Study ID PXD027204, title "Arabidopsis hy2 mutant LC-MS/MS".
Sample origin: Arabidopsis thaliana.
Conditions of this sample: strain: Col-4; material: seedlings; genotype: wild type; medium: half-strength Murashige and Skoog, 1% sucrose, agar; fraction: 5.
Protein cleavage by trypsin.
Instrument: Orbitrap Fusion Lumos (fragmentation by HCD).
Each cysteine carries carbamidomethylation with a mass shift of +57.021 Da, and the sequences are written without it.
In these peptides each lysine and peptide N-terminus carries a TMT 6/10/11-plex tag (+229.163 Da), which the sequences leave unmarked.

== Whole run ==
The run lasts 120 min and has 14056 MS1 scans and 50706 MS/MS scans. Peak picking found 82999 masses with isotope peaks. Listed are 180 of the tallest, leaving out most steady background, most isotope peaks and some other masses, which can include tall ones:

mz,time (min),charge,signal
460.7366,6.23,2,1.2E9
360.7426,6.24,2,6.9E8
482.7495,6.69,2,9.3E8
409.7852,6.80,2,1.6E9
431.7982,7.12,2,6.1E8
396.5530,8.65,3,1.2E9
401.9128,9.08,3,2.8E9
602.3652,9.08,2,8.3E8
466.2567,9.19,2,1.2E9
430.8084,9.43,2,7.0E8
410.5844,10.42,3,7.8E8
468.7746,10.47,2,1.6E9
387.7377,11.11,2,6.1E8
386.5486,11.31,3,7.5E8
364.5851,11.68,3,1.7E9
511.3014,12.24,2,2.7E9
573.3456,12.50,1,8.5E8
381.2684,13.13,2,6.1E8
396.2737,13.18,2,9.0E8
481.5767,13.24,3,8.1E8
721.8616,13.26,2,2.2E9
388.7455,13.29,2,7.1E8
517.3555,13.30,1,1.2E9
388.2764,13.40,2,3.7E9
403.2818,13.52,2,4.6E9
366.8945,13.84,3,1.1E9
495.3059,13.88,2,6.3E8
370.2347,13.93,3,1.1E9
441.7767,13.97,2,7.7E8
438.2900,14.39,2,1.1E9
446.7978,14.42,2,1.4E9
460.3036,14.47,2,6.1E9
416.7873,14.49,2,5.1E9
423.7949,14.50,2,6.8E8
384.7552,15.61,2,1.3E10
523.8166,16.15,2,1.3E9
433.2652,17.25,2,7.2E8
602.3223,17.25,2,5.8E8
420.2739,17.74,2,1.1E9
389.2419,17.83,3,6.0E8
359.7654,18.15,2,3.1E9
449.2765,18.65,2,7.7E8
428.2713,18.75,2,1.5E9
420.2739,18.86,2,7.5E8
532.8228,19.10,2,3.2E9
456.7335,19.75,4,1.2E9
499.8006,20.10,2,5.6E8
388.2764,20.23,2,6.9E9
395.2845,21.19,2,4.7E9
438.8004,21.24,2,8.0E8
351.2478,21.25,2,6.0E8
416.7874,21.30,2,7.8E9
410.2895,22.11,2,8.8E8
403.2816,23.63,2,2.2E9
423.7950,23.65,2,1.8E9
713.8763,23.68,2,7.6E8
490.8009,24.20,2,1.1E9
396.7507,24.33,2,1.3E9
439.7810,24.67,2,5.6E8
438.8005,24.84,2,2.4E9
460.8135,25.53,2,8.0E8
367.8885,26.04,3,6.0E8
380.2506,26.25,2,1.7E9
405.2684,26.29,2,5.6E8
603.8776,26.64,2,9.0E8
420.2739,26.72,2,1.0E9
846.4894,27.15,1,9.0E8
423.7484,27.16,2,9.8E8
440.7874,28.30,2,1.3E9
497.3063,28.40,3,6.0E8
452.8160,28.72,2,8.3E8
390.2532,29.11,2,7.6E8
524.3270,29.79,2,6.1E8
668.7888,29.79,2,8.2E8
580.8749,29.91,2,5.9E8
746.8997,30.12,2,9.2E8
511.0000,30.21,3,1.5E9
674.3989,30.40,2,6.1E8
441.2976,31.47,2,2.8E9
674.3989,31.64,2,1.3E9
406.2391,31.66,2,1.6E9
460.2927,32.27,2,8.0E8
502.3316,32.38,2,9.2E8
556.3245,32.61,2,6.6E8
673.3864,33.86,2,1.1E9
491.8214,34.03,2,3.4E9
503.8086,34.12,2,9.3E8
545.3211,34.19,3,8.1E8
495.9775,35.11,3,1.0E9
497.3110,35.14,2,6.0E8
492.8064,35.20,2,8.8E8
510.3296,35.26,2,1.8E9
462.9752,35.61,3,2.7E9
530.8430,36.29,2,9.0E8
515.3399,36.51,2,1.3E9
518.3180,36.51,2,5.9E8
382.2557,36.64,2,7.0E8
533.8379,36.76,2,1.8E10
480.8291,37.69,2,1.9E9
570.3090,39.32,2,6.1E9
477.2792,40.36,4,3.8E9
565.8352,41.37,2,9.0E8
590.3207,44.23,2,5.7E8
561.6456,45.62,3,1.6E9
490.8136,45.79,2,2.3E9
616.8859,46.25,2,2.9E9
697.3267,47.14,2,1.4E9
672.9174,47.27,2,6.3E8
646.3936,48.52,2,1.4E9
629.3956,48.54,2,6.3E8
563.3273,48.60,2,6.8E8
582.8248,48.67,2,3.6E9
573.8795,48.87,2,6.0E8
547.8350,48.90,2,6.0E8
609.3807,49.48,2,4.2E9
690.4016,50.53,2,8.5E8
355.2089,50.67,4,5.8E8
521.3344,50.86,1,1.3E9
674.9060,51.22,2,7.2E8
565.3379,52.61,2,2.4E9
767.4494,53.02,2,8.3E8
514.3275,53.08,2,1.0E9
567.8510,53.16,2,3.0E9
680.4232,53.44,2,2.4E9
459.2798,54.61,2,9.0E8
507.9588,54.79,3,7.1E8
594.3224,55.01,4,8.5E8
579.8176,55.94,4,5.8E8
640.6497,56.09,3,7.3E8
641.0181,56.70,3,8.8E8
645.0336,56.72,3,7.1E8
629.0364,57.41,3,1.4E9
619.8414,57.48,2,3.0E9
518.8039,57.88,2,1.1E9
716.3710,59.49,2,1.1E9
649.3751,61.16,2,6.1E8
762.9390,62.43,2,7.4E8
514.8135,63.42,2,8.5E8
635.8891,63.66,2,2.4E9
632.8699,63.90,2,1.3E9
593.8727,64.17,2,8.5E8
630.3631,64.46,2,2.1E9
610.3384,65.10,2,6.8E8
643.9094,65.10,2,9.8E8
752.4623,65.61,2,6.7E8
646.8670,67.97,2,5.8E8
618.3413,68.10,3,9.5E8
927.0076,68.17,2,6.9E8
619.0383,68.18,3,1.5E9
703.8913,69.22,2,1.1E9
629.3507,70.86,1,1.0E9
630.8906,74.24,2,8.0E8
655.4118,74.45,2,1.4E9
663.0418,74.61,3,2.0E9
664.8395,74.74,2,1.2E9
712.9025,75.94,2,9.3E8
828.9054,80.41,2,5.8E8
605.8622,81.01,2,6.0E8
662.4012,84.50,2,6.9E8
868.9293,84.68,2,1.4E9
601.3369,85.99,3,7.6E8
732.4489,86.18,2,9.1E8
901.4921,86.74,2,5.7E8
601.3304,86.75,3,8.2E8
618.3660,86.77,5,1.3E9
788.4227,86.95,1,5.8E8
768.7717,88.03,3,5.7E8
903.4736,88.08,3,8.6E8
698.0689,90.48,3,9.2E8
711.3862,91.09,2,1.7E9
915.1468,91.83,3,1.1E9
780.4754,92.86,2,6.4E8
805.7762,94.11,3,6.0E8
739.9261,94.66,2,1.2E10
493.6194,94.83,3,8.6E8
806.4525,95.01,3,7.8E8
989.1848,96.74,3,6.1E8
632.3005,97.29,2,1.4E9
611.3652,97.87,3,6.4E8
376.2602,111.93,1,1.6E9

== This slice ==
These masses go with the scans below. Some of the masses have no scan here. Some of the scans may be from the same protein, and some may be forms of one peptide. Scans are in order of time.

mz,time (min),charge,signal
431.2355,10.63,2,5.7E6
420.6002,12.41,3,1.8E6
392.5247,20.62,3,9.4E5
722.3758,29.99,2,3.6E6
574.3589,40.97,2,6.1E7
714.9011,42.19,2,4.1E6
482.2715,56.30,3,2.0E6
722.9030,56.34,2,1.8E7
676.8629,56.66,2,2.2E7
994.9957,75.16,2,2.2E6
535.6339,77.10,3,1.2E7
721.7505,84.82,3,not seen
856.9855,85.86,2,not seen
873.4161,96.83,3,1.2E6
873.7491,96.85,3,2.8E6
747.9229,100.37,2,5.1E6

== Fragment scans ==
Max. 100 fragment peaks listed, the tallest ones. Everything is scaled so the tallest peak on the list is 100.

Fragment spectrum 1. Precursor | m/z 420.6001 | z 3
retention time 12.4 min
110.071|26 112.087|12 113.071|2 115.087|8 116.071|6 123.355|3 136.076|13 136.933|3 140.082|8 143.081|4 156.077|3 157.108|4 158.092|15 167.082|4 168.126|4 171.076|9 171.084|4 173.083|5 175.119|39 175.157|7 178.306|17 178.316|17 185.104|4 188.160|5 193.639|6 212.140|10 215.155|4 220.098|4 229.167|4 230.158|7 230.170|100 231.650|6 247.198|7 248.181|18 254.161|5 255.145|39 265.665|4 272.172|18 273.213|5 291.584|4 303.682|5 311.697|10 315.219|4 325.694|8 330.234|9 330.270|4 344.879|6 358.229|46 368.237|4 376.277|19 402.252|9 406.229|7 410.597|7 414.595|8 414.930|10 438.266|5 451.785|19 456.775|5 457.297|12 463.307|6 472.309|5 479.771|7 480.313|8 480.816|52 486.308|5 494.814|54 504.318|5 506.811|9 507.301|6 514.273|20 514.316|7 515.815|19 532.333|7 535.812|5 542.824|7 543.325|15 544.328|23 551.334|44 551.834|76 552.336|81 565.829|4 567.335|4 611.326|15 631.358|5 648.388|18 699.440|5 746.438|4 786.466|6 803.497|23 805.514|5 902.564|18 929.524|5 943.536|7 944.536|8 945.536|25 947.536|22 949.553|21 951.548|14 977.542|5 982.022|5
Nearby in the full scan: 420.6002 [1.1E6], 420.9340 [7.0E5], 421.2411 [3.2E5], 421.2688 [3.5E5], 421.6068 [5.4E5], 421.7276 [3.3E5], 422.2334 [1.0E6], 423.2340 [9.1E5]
Rank 1: QVSSKPR
Confidence: firm
Explained peaks:
* 175.119 = y1 +R
* 272.172 = y2 +P
* 315.219 = y3^2 +K
* 803.497 = y5 +SS
* 402.252 = y5^2
* 902.564 = y6 +V
* 451.785 = y6^2
* 358.229 = b1 +Q
* 457.297 = b2 +V
* 544.328 = b3 +S
* 631.358 = b4 +S
* 494.814 = b5^2 +K
* 157.108 = y1-H2O
* 158.092 = y1-NH3
* 254.161 = y2-H2O
* 255.145 = y2-NH3
* 699.440 = y4-NH3
* 786.466 = y5-NH3
* 330.234 = a1
* 414.595 = precursor-H2O^3
* 514.316 = internal SSK-H2O
* 532.333 = internal SSK
* 112.087 = immonium R-NH3
* 230.170 = tag ion
* 414.930 = precursor-H2O^3 iso1

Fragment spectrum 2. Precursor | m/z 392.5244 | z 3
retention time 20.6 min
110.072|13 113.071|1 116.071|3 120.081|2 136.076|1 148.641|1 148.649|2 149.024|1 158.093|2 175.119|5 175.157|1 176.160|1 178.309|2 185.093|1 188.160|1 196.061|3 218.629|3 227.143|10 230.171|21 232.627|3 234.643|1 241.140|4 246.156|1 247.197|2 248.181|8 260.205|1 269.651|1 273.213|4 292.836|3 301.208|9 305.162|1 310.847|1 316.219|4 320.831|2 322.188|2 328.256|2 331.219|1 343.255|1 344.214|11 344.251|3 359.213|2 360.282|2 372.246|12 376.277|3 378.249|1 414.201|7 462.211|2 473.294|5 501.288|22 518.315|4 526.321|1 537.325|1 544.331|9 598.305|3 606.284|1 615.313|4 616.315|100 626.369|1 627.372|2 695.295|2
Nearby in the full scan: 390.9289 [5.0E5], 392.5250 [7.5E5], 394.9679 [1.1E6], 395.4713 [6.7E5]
Rank 1: no confident match

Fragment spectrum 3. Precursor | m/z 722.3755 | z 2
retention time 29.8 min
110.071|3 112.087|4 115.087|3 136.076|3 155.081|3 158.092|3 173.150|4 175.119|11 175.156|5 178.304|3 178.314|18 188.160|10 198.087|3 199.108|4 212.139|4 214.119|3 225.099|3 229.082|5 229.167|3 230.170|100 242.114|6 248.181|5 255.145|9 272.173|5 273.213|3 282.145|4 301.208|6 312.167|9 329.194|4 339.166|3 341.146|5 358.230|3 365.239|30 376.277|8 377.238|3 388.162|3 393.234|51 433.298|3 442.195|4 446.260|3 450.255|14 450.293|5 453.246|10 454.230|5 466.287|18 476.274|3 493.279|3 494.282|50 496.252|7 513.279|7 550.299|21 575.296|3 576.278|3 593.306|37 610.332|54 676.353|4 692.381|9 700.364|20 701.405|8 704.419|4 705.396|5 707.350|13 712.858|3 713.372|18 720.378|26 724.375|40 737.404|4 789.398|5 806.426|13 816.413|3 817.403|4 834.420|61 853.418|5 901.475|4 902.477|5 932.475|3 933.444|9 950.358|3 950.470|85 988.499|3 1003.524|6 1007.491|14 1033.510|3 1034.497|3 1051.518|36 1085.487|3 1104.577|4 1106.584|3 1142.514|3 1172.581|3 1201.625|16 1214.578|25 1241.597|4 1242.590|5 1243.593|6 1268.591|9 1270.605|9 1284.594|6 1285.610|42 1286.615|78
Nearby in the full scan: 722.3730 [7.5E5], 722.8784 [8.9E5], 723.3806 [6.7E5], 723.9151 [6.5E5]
Rank 1: YTPENPPSGPR
Confidence: firm
Explained peaks:
* 175.119 = y1 +R
* 272.173 = y2 +P
* 329.194 = y3 +G
* 513.279 = y5 +PS
* 610.332 = y6 +P
* 724.375 = y7 +N
* 853.418 = y8 +E
* 950.470 = y9 +P
* 1051.518 = y10 +T
* 393.234 = b1 +Y
* 494.282 = b2 +T
* 720.378 = b4 +PE
* 834.420 = b5 +N
* 1172.581 = b9
* 158.092 = y1-NH3
* 255.145 = y2-NH3
* 312.167 = y3-NH3
* 496.252 = y5-NH3
* 593.306 = y6-NH3
* 707.350 = y7-NH3
* 933.444 = y9-NH3
* 1033.510 = y10-H2O
* 1034.497 = y10-NH3
* 476.274 = b2-H2O
* 816.413 = b5-H2O
* 365.239 = a1
* 466.287 = a2
* 692.381 = a4
* 806.426 = a5
* 713.372 = precursor-H2O^2
* 155.081 = internal GP
* 199.108 = internal TP
* 242.114 = internal PSG
* 282.145 = internal PPS
* 339.166 = internal PPSG
* 341.146 = internal PEN
* 442.195 = internal TPEN
* 112.087 = immonium R-NH3
* 136.076 = immonium Y
* 230.170 = tag ion

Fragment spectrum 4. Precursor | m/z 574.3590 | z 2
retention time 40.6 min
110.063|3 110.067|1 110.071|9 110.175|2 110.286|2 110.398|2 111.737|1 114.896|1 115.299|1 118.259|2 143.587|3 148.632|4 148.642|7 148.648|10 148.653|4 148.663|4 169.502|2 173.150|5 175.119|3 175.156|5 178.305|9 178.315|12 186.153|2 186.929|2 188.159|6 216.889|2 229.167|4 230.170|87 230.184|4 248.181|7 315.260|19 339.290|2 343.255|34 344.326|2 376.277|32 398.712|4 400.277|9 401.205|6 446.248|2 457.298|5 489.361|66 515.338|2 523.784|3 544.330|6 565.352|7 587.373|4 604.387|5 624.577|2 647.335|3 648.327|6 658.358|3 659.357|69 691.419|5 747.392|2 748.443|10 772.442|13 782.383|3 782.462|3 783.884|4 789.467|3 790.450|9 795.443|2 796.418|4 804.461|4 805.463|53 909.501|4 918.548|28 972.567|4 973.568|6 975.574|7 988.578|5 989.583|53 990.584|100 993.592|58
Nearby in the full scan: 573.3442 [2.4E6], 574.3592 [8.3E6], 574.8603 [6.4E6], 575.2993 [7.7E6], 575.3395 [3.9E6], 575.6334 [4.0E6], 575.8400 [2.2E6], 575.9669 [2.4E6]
Rank 1: LGGSDLK
Confidence: firm
Explained peaks:
* 376.277 = y1 +K
* 489.361 = y2 +L
* 604.387 = y3 +D
* 691.419 = y4 +S
* 748.443 = y5 +G
* 805.463 = y6 +G
* 343.255 = b1 +L
* 400.277 = b2 +G
* 457.298 = b3 +G
* 544.330 = b4 +S
* 659.357 = b5 +D
* 772.442 = b6 +L
* 315.260 = a1
* 565.352 = precursor-H2O^2
* 230.170 = tag ion

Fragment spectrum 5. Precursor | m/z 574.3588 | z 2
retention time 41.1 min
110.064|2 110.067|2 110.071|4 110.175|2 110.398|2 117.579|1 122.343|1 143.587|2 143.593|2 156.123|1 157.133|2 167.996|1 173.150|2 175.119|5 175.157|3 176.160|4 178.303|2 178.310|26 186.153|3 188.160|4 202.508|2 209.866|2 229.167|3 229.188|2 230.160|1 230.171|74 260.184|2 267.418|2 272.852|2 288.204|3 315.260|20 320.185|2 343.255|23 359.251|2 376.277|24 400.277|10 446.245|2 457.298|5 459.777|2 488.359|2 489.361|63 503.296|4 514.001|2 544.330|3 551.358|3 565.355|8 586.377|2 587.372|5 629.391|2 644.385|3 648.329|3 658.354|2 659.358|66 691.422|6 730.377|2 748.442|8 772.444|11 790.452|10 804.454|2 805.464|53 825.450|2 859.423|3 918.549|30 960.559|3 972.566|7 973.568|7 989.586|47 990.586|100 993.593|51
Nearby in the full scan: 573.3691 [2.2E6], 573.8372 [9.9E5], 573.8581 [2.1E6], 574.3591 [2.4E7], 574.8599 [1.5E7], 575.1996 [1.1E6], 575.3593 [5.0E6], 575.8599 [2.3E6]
Same precursor as scan 4. Shared peaks include scan 4's b4, b5, b6, y1, y2, y4, y5 and y6.
Rank 1: LGGSDLK
Confidence: firm
Explained peaks:
* 376.277 = y1 +K
* 489.361 = y2 +L
* 691.422 = y4 +SD
* 748.442 = y5 +G
* 805.464 = y6 +G
* 343.255 = b1 +L
* 400.277 = b2 +G
* 457.298 = b3 +G
* 544.330 = b4 +S
* 659.358 = b5 +D
* 772.444 = b6 +L
* 359.251 = y1-NH3
* 586.377 = y3-H2O
* 315.260 = a1
* 565.355 = precursor-H2O^2
* 230.171 = tag ion

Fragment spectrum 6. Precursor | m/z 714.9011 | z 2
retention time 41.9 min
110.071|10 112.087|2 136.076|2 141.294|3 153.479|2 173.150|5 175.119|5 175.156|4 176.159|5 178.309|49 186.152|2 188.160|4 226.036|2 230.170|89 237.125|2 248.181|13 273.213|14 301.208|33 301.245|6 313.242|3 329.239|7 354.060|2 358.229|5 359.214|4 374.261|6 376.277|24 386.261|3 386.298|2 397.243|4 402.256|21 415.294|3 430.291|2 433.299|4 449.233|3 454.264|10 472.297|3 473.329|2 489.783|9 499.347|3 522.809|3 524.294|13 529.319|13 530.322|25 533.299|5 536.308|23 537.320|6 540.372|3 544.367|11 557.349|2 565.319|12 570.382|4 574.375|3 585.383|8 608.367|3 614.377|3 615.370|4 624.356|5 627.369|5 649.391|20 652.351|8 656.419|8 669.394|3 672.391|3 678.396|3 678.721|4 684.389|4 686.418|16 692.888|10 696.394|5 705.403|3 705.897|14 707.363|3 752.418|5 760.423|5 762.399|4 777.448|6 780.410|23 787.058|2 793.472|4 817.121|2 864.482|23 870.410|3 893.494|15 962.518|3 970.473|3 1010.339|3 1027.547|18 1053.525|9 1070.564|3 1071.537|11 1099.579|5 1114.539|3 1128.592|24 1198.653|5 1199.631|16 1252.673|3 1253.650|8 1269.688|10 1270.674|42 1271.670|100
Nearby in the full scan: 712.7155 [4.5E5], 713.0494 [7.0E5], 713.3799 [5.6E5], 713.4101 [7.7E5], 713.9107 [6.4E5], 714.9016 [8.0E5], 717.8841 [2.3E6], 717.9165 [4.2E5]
Rank 1: ATYSQLCK
Confidence: firm
Explained peaks:
* 376.277 = y1 +K
* 536.308 = y2 +C
* 649.391 = y3 +L
* 777.448 = y4 +Q
* 864.482 = y5 +S
* 1027.547 = y6 +Y
* 1128.592 = y7 +T
* 301.208 = b1 +A
* 402.256 = b2 +T
* 565.319 = b3 +Y
* 652.351 = b4 +S
* 780.410 = b5 +Q
* 893.494 = b6 +L
* 1053.525 = b7 +C
* 760.423 = y4-NH3
* 762.399 = b5-H2O
* 273.213 = a1
* 374.261 = a2
* 537.320 = a3
* 624.356 = a4
* 752.418 = a5
* 705.897 = precursor-H2O^2
* 136.076 = immonium Y
* 230.170 = tag ion

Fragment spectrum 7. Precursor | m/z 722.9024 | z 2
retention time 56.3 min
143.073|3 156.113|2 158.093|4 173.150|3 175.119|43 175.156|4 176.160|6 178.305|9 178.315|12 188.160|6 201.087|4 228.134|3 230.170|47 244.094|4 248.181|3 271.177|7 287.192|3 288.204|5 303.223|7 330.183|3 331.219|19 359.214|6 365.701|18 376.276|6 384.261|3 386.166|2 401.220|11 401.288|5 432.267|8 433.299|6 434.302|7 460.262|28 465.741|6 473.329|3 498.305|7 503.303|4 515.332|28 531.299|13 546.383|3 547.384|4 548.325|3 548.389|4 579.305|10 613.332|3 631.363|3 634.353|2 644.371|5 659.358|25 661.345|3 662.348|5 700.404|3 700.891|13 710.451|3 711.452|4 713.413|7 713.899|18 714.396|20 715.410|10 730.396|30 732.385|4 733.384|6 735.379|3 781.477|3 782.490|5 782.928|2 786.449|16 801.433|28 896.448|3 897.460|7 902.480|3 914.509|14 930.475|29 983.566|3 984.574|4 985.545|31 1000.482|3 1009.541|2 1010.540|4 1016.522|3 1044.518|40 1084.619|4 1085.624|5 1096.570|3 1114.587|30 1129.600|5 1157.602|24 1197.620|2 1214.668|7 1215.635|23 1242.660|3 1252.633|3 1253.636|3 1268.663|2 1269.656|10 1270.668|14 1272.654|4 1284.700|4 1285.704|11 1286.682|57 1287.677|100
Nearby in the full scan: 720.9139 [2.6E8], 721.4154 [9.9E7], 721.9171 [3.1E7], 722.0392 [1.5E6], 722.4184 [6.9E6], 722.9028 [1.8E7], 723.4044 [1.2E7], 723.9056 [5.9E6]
Rank 1: TEAQAAENLIR
Confidence: firm
Explained peaks:
* 175.119 = y1 +R
* 288.204 = y2 +I
* 401.288 = y3 +L
* 515.332 = y4 +N
* 644.371 = y5 +E
* 715.410 = y6 +A
* 786.449 = y7 +A
* 914.509 = y8 +Q
* 985.545 = y9 +A
* 1114.587 = y10 +E
* 331.219 = b1 +T
* 460.262 = b2 +E
* 531.299 = b3 +A
* 659.358 = b4 +Q
* 730.396 = b5 +A
* 801.433 = b6 +A
* 930.475 = b7 +E
* 1044.518 = b8 +N
* 1157.602 = b9 +L
* 158.093 = y1-NH3
* 271.177 = y2-NH3
* 384.261 = y3-NH3
* 498.305 = y4-NH3
* 1096.570 = y10-H2O
* 303.223 = a1
* 432.267 = a2
* 503.303 = a3
* 631.363 = a4
* 902.480 = a7
* 1016.522 = a8
* 713.899 = precursor-H2O^2
* 714.396 = precursor-NH3^2
* 201.087 = internal EA
* 228.134 = internal NL
* 244.094 = internal EN
* 386.166 = internal AAEN
* 230.170 = tag ion

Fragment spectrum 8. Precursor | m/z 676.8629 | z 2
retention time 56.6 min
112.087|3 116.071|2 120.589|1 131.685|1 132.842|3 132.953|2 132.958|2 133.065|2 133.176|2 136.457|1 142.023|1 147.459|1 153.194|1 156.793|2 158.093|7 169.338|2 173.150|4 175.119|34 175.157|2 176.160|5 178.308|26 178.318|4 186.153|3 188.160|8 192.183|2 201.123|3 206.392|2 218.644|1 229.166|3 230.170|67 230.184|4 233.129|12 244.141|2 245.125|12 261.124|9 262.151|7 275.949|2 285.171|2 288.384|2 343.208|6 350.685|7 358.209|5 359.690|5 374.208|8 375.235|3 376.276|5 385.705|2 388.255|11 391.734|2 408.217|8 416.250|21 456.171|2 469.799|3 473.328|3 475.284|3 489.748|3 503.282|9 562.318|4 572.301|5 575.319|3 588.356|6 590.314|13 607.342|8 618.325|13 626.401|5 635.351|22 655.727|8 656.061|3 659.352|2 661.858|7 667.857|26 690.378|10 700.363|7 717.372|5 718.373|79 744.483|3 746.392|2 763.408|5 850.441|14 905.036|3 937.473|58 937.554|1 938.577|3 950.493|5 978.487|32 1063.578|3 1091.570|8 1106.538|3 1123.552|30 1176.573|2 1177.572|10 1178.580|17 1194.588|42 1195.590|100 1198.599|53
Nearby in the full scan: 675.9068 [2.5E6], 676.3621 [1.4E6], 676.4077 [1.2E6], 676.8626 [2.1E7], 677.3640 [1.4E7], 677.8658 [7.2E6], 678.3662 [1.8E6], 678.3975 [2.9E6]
Rank 1: WSSQPYLSR
Confidence: firm
Explained peaks:
* 175.119 = y1 +R
* 262.151 = y2 +S
* 375.235 = y3 +L
* 635.351 = y5 +PY
* 763.408 = y6 +Q
* 850.441 = y7 +S
* 937.473 = y8 +S
* 416.250 = b1 +W
* 503.282 = b2 +S
* 590.314 = b3 +S
* 718.373 = b4 +Q
* 978.487 = b6 +PY
* 1091.570 = b7 +L
* 158.093 = y1-NH3
* 244.141 = y2-H2O
* 245.125 = y2-NH3
* 358.209 = y3-NH3
* 618.325 = y5-NH3
* 572.301 = b3-H2O
* 700.363 = b4-H2O
* 388.255 = a1
* 475.284 = a2
* 562.318 = a3
* 690.378 = a4
* 950.493 = a6
* 1063.578 = a7
* 667.857 = precursor-H2O^2
* 201.123 = internal LS
* 233.129 = internal PY-CO
* 261.124 = internal PY
* 374.208 = internal PYL
* 112.087 = immonium R-NH3
* 230.170 = tag ion

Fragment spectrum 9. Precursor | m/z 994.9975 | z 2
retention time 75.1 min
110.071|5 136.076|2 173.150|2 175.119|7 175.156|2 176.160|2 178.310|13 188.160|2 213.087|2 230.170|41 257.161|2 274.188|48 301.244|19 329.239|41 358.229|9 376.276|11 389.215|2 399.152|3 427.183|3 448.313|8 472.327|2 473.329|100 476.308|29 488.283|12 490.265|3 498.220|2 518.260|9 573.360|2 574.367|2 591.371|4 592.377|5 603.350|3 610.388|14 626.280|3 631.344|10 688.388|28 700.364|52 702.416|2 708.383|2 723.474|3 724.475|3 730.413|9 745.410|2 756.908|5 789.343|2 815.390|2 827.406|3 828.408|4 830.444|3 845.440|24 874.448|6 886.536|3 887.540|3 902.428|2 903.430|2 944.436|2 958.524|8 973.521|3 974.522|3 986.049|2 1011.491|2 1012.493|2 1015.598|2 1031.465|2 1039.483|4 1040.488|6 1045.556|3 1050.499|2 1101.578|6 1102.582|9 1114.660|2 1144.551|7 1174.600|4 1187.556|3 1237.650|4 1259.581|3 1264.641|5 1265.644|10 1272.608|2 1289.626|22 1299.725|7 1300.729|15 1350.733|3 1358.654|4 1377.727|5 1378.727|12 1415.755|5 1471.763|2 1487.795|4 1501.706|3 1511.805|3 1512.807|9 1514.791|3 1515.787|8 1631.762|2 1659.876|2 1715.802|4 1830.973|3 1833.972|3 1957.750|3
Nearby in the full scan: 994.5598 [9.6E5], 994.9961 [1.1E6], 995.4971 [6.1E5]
Rank 1: QCLVDLSEDPDVDVR
Confidence: firm
Explained peaks:
* 175.119 = y1 +R
* 274.188 = y2 +V
* 389.215 = y3 +D
* 488.283 = y4 +V
* 700.364 = y6 +PD
* 815.390 = y7 +D
* 944.436 = y8 +E
* 1031.465 = y9 +S
* 1144.551 = y10 +L
* 1259.581 = y11 +D
* 1358.654 = y12 +V
* 1631.762 = y14 +CL
* 358.229 = b1 +Q
* 518.260 = b2 +C
* 631.344 = b3 +L
* 730.413 = b4 +V
* 845.440 = b5 +D
* 958.524 = b6 +L
* 1045.556 = b7 +S
* 1174.600 = b8 +E
* 1289.626 = b9 +D
* 1501.706 = b11 +PD
* 1715.802 = b13 +VD
* 257.161 = y2-NH3
* 828.408 = b5-NH3
* 1272.608 = b9-NH3
* 490.265 = a2
* 603.350 = a3
* 702.416 = a4
* 427.183 = internal DPDV
* 230.170 = tag ion

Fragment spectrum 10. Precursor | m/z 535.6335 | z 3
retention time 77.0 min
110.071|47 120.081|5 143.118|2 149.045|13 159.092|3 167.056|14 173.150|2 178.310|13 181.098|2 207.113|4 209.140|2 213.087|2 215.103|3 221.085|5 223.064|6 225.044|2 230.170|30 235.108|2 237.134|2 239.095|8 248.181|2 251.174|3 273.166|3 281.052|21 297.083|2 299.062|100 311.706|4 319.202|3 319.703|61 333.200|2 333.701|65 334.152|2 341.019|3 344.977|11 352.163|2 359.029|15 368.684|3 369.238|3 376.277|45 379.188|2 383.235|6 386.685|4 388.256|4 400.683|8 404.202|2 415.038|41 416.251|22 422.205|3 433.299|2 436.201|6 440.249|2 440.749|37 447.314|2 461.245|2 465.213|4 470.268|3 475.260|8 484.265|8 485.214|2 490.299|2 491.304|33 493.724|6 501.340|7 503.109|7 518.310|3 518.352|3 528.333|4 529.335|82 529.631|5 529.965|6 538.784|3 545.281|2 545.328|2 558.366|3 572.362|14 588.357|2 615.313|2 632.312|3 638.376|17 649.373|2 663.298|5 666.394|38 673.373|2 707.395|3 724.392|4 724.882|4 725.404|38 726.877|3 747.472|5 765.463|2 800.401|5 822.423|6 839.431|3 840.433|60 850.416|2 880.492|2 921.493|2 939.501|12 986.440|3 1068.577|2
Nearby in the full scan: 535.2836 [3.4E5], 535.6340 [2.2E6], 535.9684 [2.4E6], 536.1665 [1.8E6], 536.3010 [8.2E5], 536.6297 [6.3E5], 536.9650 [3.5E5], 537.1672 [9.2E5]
Rank 1: WIHVDSFDK
Confidence: firm
Explained peaks:
* 376.277 = y1 +K
* 491.304 = y2 +D
* 638.376 = y3 +F
* 725.404 = y4 +S
* 840.433 = y5 +D
* 939.501 = y6 +V
* 538.784 = y7^2 +H
* 416.251 = b1 +W
* 529.335 = b2 +I
* 666.394 = b3 +H
* 333.701 = b3^2
* 765.463 = b4 +V
* 383.235 = b4^2
* 880.492 = b5 +D
* 440.749 = b5^2
* 484.265 = b6^2 +S
* 615.313 = b8^2 +FD
* 707.395 = y4-H2O
* 822.423 = y5-H2O
* 921.493 = y6-H2O
* 461.245 = y6-H2O^2
* 475.260 = b6-H2O^2
* 388.256 = a1
* 501.340 = a2
* 529.631 = precursor-H2O^3
* 207.113 = internal SF-CO
* 209.140 = internal HV-CO
* 215.103 = internal VD
* 235.108 = internal SF
* 237.134 = internal HV
* 352.163 = internal HVD
* 110.071 = immonium H
* 120.081 = immonium F
* 159.092 = immonium W
* 230.170 = tag ion
* 529.965 = precursor-H2O^3 iso1

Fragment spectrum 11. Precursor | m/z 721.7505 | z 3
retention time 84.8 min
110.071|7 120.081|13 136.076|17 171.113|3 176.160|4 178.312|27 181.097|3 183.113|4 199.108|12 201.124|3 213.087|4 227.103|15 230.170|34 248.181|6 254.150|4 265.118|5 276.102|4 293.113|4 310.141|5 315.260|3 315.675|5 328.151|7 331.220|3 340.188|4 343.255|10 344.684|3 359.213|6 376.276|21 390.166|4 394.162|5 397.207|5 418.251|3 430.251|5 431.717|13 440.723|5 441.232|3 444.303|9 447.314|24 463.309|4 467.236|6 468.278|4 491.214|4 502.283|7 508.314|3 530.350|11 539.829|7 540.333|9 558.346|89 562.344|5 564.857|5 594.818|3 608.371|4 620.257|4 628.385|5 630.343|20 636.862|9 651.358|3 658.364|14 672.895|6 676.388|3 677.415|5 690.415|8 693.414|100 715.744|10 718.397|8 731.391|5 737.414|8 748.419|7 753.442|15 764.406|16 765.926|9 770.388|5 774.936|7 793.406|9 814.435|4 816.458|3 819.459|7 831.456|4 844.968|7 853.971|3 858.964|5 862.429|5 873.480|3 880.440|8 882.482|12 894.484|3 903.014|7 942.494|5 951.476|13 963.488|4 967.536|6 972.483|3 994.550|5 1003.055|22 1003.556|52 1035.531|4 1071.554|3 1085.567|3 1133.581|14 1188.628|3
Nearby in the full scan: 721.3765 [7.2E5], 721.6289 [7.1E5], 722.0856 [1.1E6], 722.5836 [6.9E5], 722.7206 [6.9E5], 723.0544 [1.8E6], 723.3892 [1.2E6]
Rank 1: EALDKLSEEGWAK
Confidence: firm
Explained peaks:
* 376.276 = y1 +K
* 447.314 = y2 +A
* 690.415 = y4 +GW
* 819.459 = y5 +E
* 1035.531 = y7 +SE
* 753.442 = y9^2 +KL
* 903.014 = y12^2 +ALD
* 359.213 = b1 +E
* 430.251 = b2 +A
* 658.364 = b4 +LD
* 508.314 = b5^2 +K
* 564.857 = b6^2 +L
* 608.371 = b7^2 +S
* 672.895 = b8^2 +E
* 737.414 = b9^2 +E
* 765.926 = b10^2 +G
* 858.964 = b11^2 +W
* 894.484 = b12^2 +A
* 331.220 = a1
* 715.744 = precursor-H2O^3
* 230.170 = tag ion

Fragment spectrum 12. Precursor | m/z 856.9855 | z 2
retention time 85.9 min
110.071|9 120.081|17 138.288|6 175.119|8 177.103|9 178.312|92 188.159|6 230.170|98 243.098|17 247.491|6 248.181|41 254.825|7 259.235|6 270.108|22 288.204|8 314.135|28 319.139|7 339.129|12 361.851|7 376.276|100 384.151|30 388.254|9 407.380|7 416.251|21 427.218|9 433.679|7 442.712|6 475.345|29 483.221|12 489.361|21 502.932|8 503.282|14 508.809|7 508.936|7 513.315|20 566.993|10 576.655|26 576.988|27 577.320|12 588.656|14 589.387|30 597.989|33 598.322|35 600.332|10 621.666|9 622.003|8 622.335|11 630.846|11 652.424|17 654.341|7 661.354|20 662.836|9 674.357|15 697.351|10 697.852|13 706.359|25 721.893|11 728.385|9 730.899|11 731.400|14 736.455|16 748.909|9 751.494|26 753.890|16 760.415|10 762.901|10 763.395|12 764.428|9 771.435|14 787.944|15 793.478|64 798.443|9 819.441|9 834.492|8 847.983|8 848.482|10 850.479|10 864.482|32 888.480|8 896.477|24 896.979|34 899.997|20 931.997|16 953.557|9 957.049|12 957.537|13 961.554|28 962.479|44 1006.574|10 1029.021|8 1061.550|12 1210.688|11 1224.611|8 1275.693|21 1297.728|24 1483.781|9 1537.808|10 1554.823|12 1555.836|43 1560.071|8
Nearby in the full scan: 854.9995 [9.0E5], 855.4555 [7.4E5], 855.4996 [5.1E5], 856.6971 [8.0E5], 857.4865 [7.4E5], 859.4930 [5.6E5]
Rank 1: WSASVSDVYLK
Confidence: firm
Explained peaks:
* 376.276 = y1 +K
* 489.361 = y2 +L
* 652.424 = y3 +Y
* 751.494 = y4 +V
* 953.557 = y6 +SD
* 1210.688 = y9 +ASV
* 1297.728 = y10 +S
* 416.251 = b1 +W
* 503.282 = b2 +S
* 661.354 = b4 +AS
* 760.415 = b5 +V
* 962.479 = b7 +SD
* 1061.550 = b8 +V
* 1224.611 = b9 +Y
* 388.254 = a1
* 847.983 = precursor-H2O^2
* 230.170 = tag ion
* 848.482 = precursor-H2O^2 iso1

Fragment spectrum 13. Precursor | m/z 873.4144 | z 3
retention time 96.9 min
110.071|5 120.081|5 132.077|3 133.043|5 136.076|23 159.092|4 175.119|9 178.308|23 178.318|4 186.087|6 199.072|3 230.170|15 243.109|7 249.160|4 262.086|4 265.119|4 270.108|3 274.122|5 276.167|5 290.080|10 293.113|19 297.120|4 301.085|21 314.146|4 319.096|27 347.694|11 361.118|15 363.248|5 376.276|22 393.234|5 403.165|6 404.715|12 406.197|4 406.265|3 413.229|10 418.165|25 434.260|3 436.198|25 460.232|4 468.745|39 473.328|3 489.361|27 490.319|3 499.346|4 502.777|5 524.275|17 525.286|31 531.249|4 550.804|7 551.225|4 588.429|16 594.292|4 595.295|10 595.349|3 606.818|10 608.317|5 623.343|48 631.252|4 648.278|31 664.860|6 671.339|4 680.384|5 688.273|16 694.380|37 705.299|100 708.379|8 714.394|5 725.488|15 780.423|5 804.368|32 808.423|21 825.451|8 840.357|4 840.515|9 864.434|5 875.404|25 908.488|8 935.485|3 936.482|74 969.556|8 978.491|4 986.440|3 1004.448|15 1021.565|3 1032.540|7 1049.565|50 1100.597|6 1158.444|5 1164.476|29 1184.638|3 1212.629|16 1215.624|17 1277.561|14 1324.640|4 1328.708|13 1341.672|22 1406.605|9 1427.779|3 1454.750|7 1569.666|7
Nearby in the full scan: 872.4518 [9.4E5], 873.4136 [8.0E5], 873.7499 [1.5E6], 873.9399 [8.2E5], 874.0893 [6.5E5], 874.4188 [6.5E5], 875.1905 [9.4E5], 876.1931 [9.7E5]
Rank 1: YMVANQLYELCEAVGPDCTR
Confidence: firm
Explained peaks:
* 175.119 = y1 +R
* 276.167 = y2 +T
* 436.198 = y3 +C
* 551.225 = y4 +D
* 648.278 = y5 +P
* 705.299 = y6 +G
* 804.368 = y7 +V
* 875.404 = y8 +A
* 1004.448 = y9 +E
* 1164.476 = y10 +C
* 1277.561 = y11 +L
* 1406.605 = y12 +E
* 1569.666 = y13 +Y
* 393.234 = b1 +Y
* 524.275 = b2 +M
* 623.343 = b3 +V
* 694.380 = b4 +A
* 808.423 = b5 +N
* 936.482 = b6 +Q
* 1049.565 = b7 +L
* 1212.629 = b8 +Y
* 1341.672 = b9 +E
* 1454.750 = b10 +L
* 631.252 = y5-NH3
* 688.273 = y6-NH3
* 986.440 = y9-H2O
* 1032.540 = b7-NH3
* 1324.640 = b9-NH3
* 595.349 = a3
* 780.423 = a5
* 908.488 = a6
* 1021.565 = a7
* 1184.638 = a8
* 186.087 = internal AN
* 243.109 = internal NQ
* 262.086 = internal CT
* 265.119 = internal YE-CO
* 270.108 = internal GPD
* 274.122 = internal LC
* 290.080 = internal CE
* 293.113 = internal YE
* 314.146 = internal ANQ
* 361.118 = internal CEA
* 403.165 = internal ELC
* 406.197 = internal LYE
* 133.043 = immonium C(cam)
* 136.076 = immonium Y
* 230.170 = tag ion

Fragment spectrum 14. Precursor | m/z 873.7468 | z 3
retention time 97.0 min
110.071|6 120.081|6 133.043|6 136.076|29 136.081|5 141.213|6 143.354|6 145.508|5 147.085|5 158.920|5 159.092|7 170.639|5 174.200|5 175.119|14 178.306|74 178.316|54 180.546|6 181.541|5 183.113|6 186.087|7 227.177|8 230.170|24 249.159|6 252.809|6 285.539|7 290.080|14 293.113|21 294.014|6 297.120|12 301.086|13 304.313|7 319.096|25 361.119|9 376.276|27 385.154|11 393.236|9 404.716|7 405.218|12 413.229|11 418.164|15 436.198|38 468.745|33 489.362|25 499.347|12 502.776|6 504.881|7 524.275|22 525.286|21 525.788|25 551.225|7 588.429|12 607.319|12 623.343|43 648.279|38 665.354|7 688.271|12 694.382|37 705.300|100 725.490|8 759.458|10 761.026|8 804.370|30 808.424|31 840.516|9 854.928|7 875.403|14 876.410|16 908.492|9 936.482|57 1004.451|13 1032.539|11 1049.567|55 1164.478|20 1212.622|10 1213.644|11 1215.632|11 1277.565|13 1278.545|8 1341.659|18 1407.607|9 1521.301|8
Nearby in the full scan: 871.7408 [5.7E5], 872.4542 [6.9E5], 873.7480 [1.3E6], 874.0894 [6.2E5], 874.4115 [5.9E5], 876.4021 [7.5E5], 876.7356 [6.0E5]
Rank 1: YMVANQLYELCEAVGPDCTR isolated at M+1
Confidence: firm
Explained peaks:
* 175.119 = y1 +R
* 436.198 = y3 +CT
* 551.225 = y4 +D
* 648.279 = y5 +P
* 705.300 = y6 +G
* 804.370 = y7 +V
* 875.403 = y8 +A
* 1004.451 = y9 +E
* 1164.478 = y10 +C
* 1277.565 = y11 +L
* 393.236 = b1 +Y
* 524.275 = b2 +M
* 623.343 = b3 +V
* 694.382 = b4 +A
* 808.424 = b5 +N
* 936.482 = b6 +Q
* 1049.567 = b7 +L
* 1212.622 = b8 +Y
* 688.271 = y6-NH3
* 1032.539 = b7-NH3
* 908.492 = a6
* 186.087 = internal AN
* 290.080 = internal CE
* 293.113 = internal YE
* 361.119 = internal CEA
* 133.043 = immonium C(cam)
* 136.076 = immonium Y
* 230.170 = tag ion
* 876.410 = y8 iso1

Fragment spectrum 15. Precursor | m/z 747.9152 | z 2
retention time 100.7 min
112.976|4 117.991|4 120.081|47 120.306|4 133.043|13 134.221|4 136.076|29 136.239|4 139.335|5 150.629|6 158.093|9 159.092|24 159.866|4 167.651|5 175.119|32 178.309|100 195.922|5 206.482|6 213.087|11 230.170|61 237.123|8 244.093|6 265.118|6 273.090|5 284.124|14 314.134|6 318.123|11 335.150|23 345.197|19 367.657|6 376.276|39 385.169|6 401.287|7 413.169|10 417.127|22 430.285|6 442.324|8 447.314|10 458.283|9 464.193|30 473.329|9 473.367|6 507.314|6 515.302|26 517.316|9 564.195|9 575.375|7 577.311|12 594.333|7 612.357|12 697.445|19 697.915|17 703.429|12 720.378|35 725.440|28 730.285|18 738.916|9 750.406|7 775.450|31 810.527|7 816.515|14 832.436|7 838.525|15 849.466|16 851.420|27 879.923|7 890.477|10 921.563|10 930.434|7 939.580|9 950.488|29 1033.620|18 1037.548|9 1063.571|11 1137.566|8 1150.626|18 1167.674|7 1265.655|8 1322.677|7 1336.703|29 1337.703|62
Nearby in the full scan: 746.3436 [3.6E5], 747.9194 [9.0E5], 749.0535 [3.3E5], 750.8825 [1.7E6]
Rank 1: DLFDMVIVSAR
Confidence: firm
Explained peaks:
* 175.119 = y1 +R
* 775.450 = y7
* 890.477 = y8 +D
* 1037.548 = y9 +F
* 1150.626 = y10 +L
* 345.197 = b1 +D
* 458.283 = b2 +L
* 720.378 = b4 +FD
* 851.420 = b5 +M
* 950.488 = b6 +V
* 1063.571 = b7 +I
* 158.093 = y1-NH3
* 430.285 = a2
* 738.916 = precursor-H2O^2
* 120.081 = immonium F
* 230.170 = tag ion

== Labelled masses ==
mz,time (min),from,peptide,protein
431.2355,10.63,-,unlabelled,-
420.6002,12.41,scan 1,QVSSKPR,P4H2 (or a close relative)
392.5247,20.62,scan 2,unlabelled,-
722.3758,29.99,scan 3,YTPENPPSGPR,At1g06690
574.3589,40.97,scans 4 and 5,LGGSDLK,At1g06690
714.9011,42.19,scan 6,ATYSQLCK,PP2AA1
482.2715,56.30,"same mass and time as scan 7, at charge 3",TEAQAAENLIR,K19E20.8
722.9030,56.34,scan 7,TEAQAAENLIR,K19E20.8
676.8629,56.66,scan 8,WSSQPYLSR,hypothetical protein (A0A5S9X0A3)
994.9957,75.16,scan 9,QCLVDLSEDPDVDVR,PP2AA1
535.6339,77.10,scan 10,WIHVDSFDK,P4H2
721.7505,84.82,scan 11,EALDKLSEEGWAK,hypothetical protein (A0A5S9X0A3)
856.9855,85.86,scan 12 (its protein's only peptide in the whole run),WSASVSDVYLK,At2g40280 (rests on one peptide)
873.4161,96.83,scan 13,YMVANQLYELCEAVGPDCTR,PP2AA1
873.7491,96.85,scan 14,YMVANQLYELCEAVGPDCTR isolated at M+1,PP2AA1
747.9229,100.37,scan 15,DLFDMVIVSAR,K19E20.8

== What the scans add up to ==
- Scans 1 and 10: 2 peptides of Prolyl 4-hydroxylase 2 (P4H2, F4JAU3). These scans cover residues 40-46 and 243-251 of its 299 residues. 1 of the peptides could also come from a close relative.
- Scans 3, 4 and 5: 2 peptides of Uncharacterized oxidoreductase At1g06690, chloroplastic (At1g06690, Q94A68). These scans cover residues 51-57 and 274-284 of its 377 residues.
- Scans 6, 9, 13 and 14: 3 peptides of Serine/threonine-protein phosphatase 2A 65 kDa regulatory subunit A alpha isoform (PP2AA1, Q38845). These scans cover residues 166-173, 259-278 and 556-570 of its 588 residues.
- Scans 7 and 15: 2 peptides of Uncharacterized protein At5g48960; K19E20.8 (K19E20.8, Q8W4J4). These scans cover residues 138-148 and 397-407 of its 642 residues.
- Scans 8 and 11: 2 peptides of hypothetical protein (AN1_LOCUS8576, A0A5S9X0A3). These scans cover residues 71-83 and 85-93 of its 333 residues.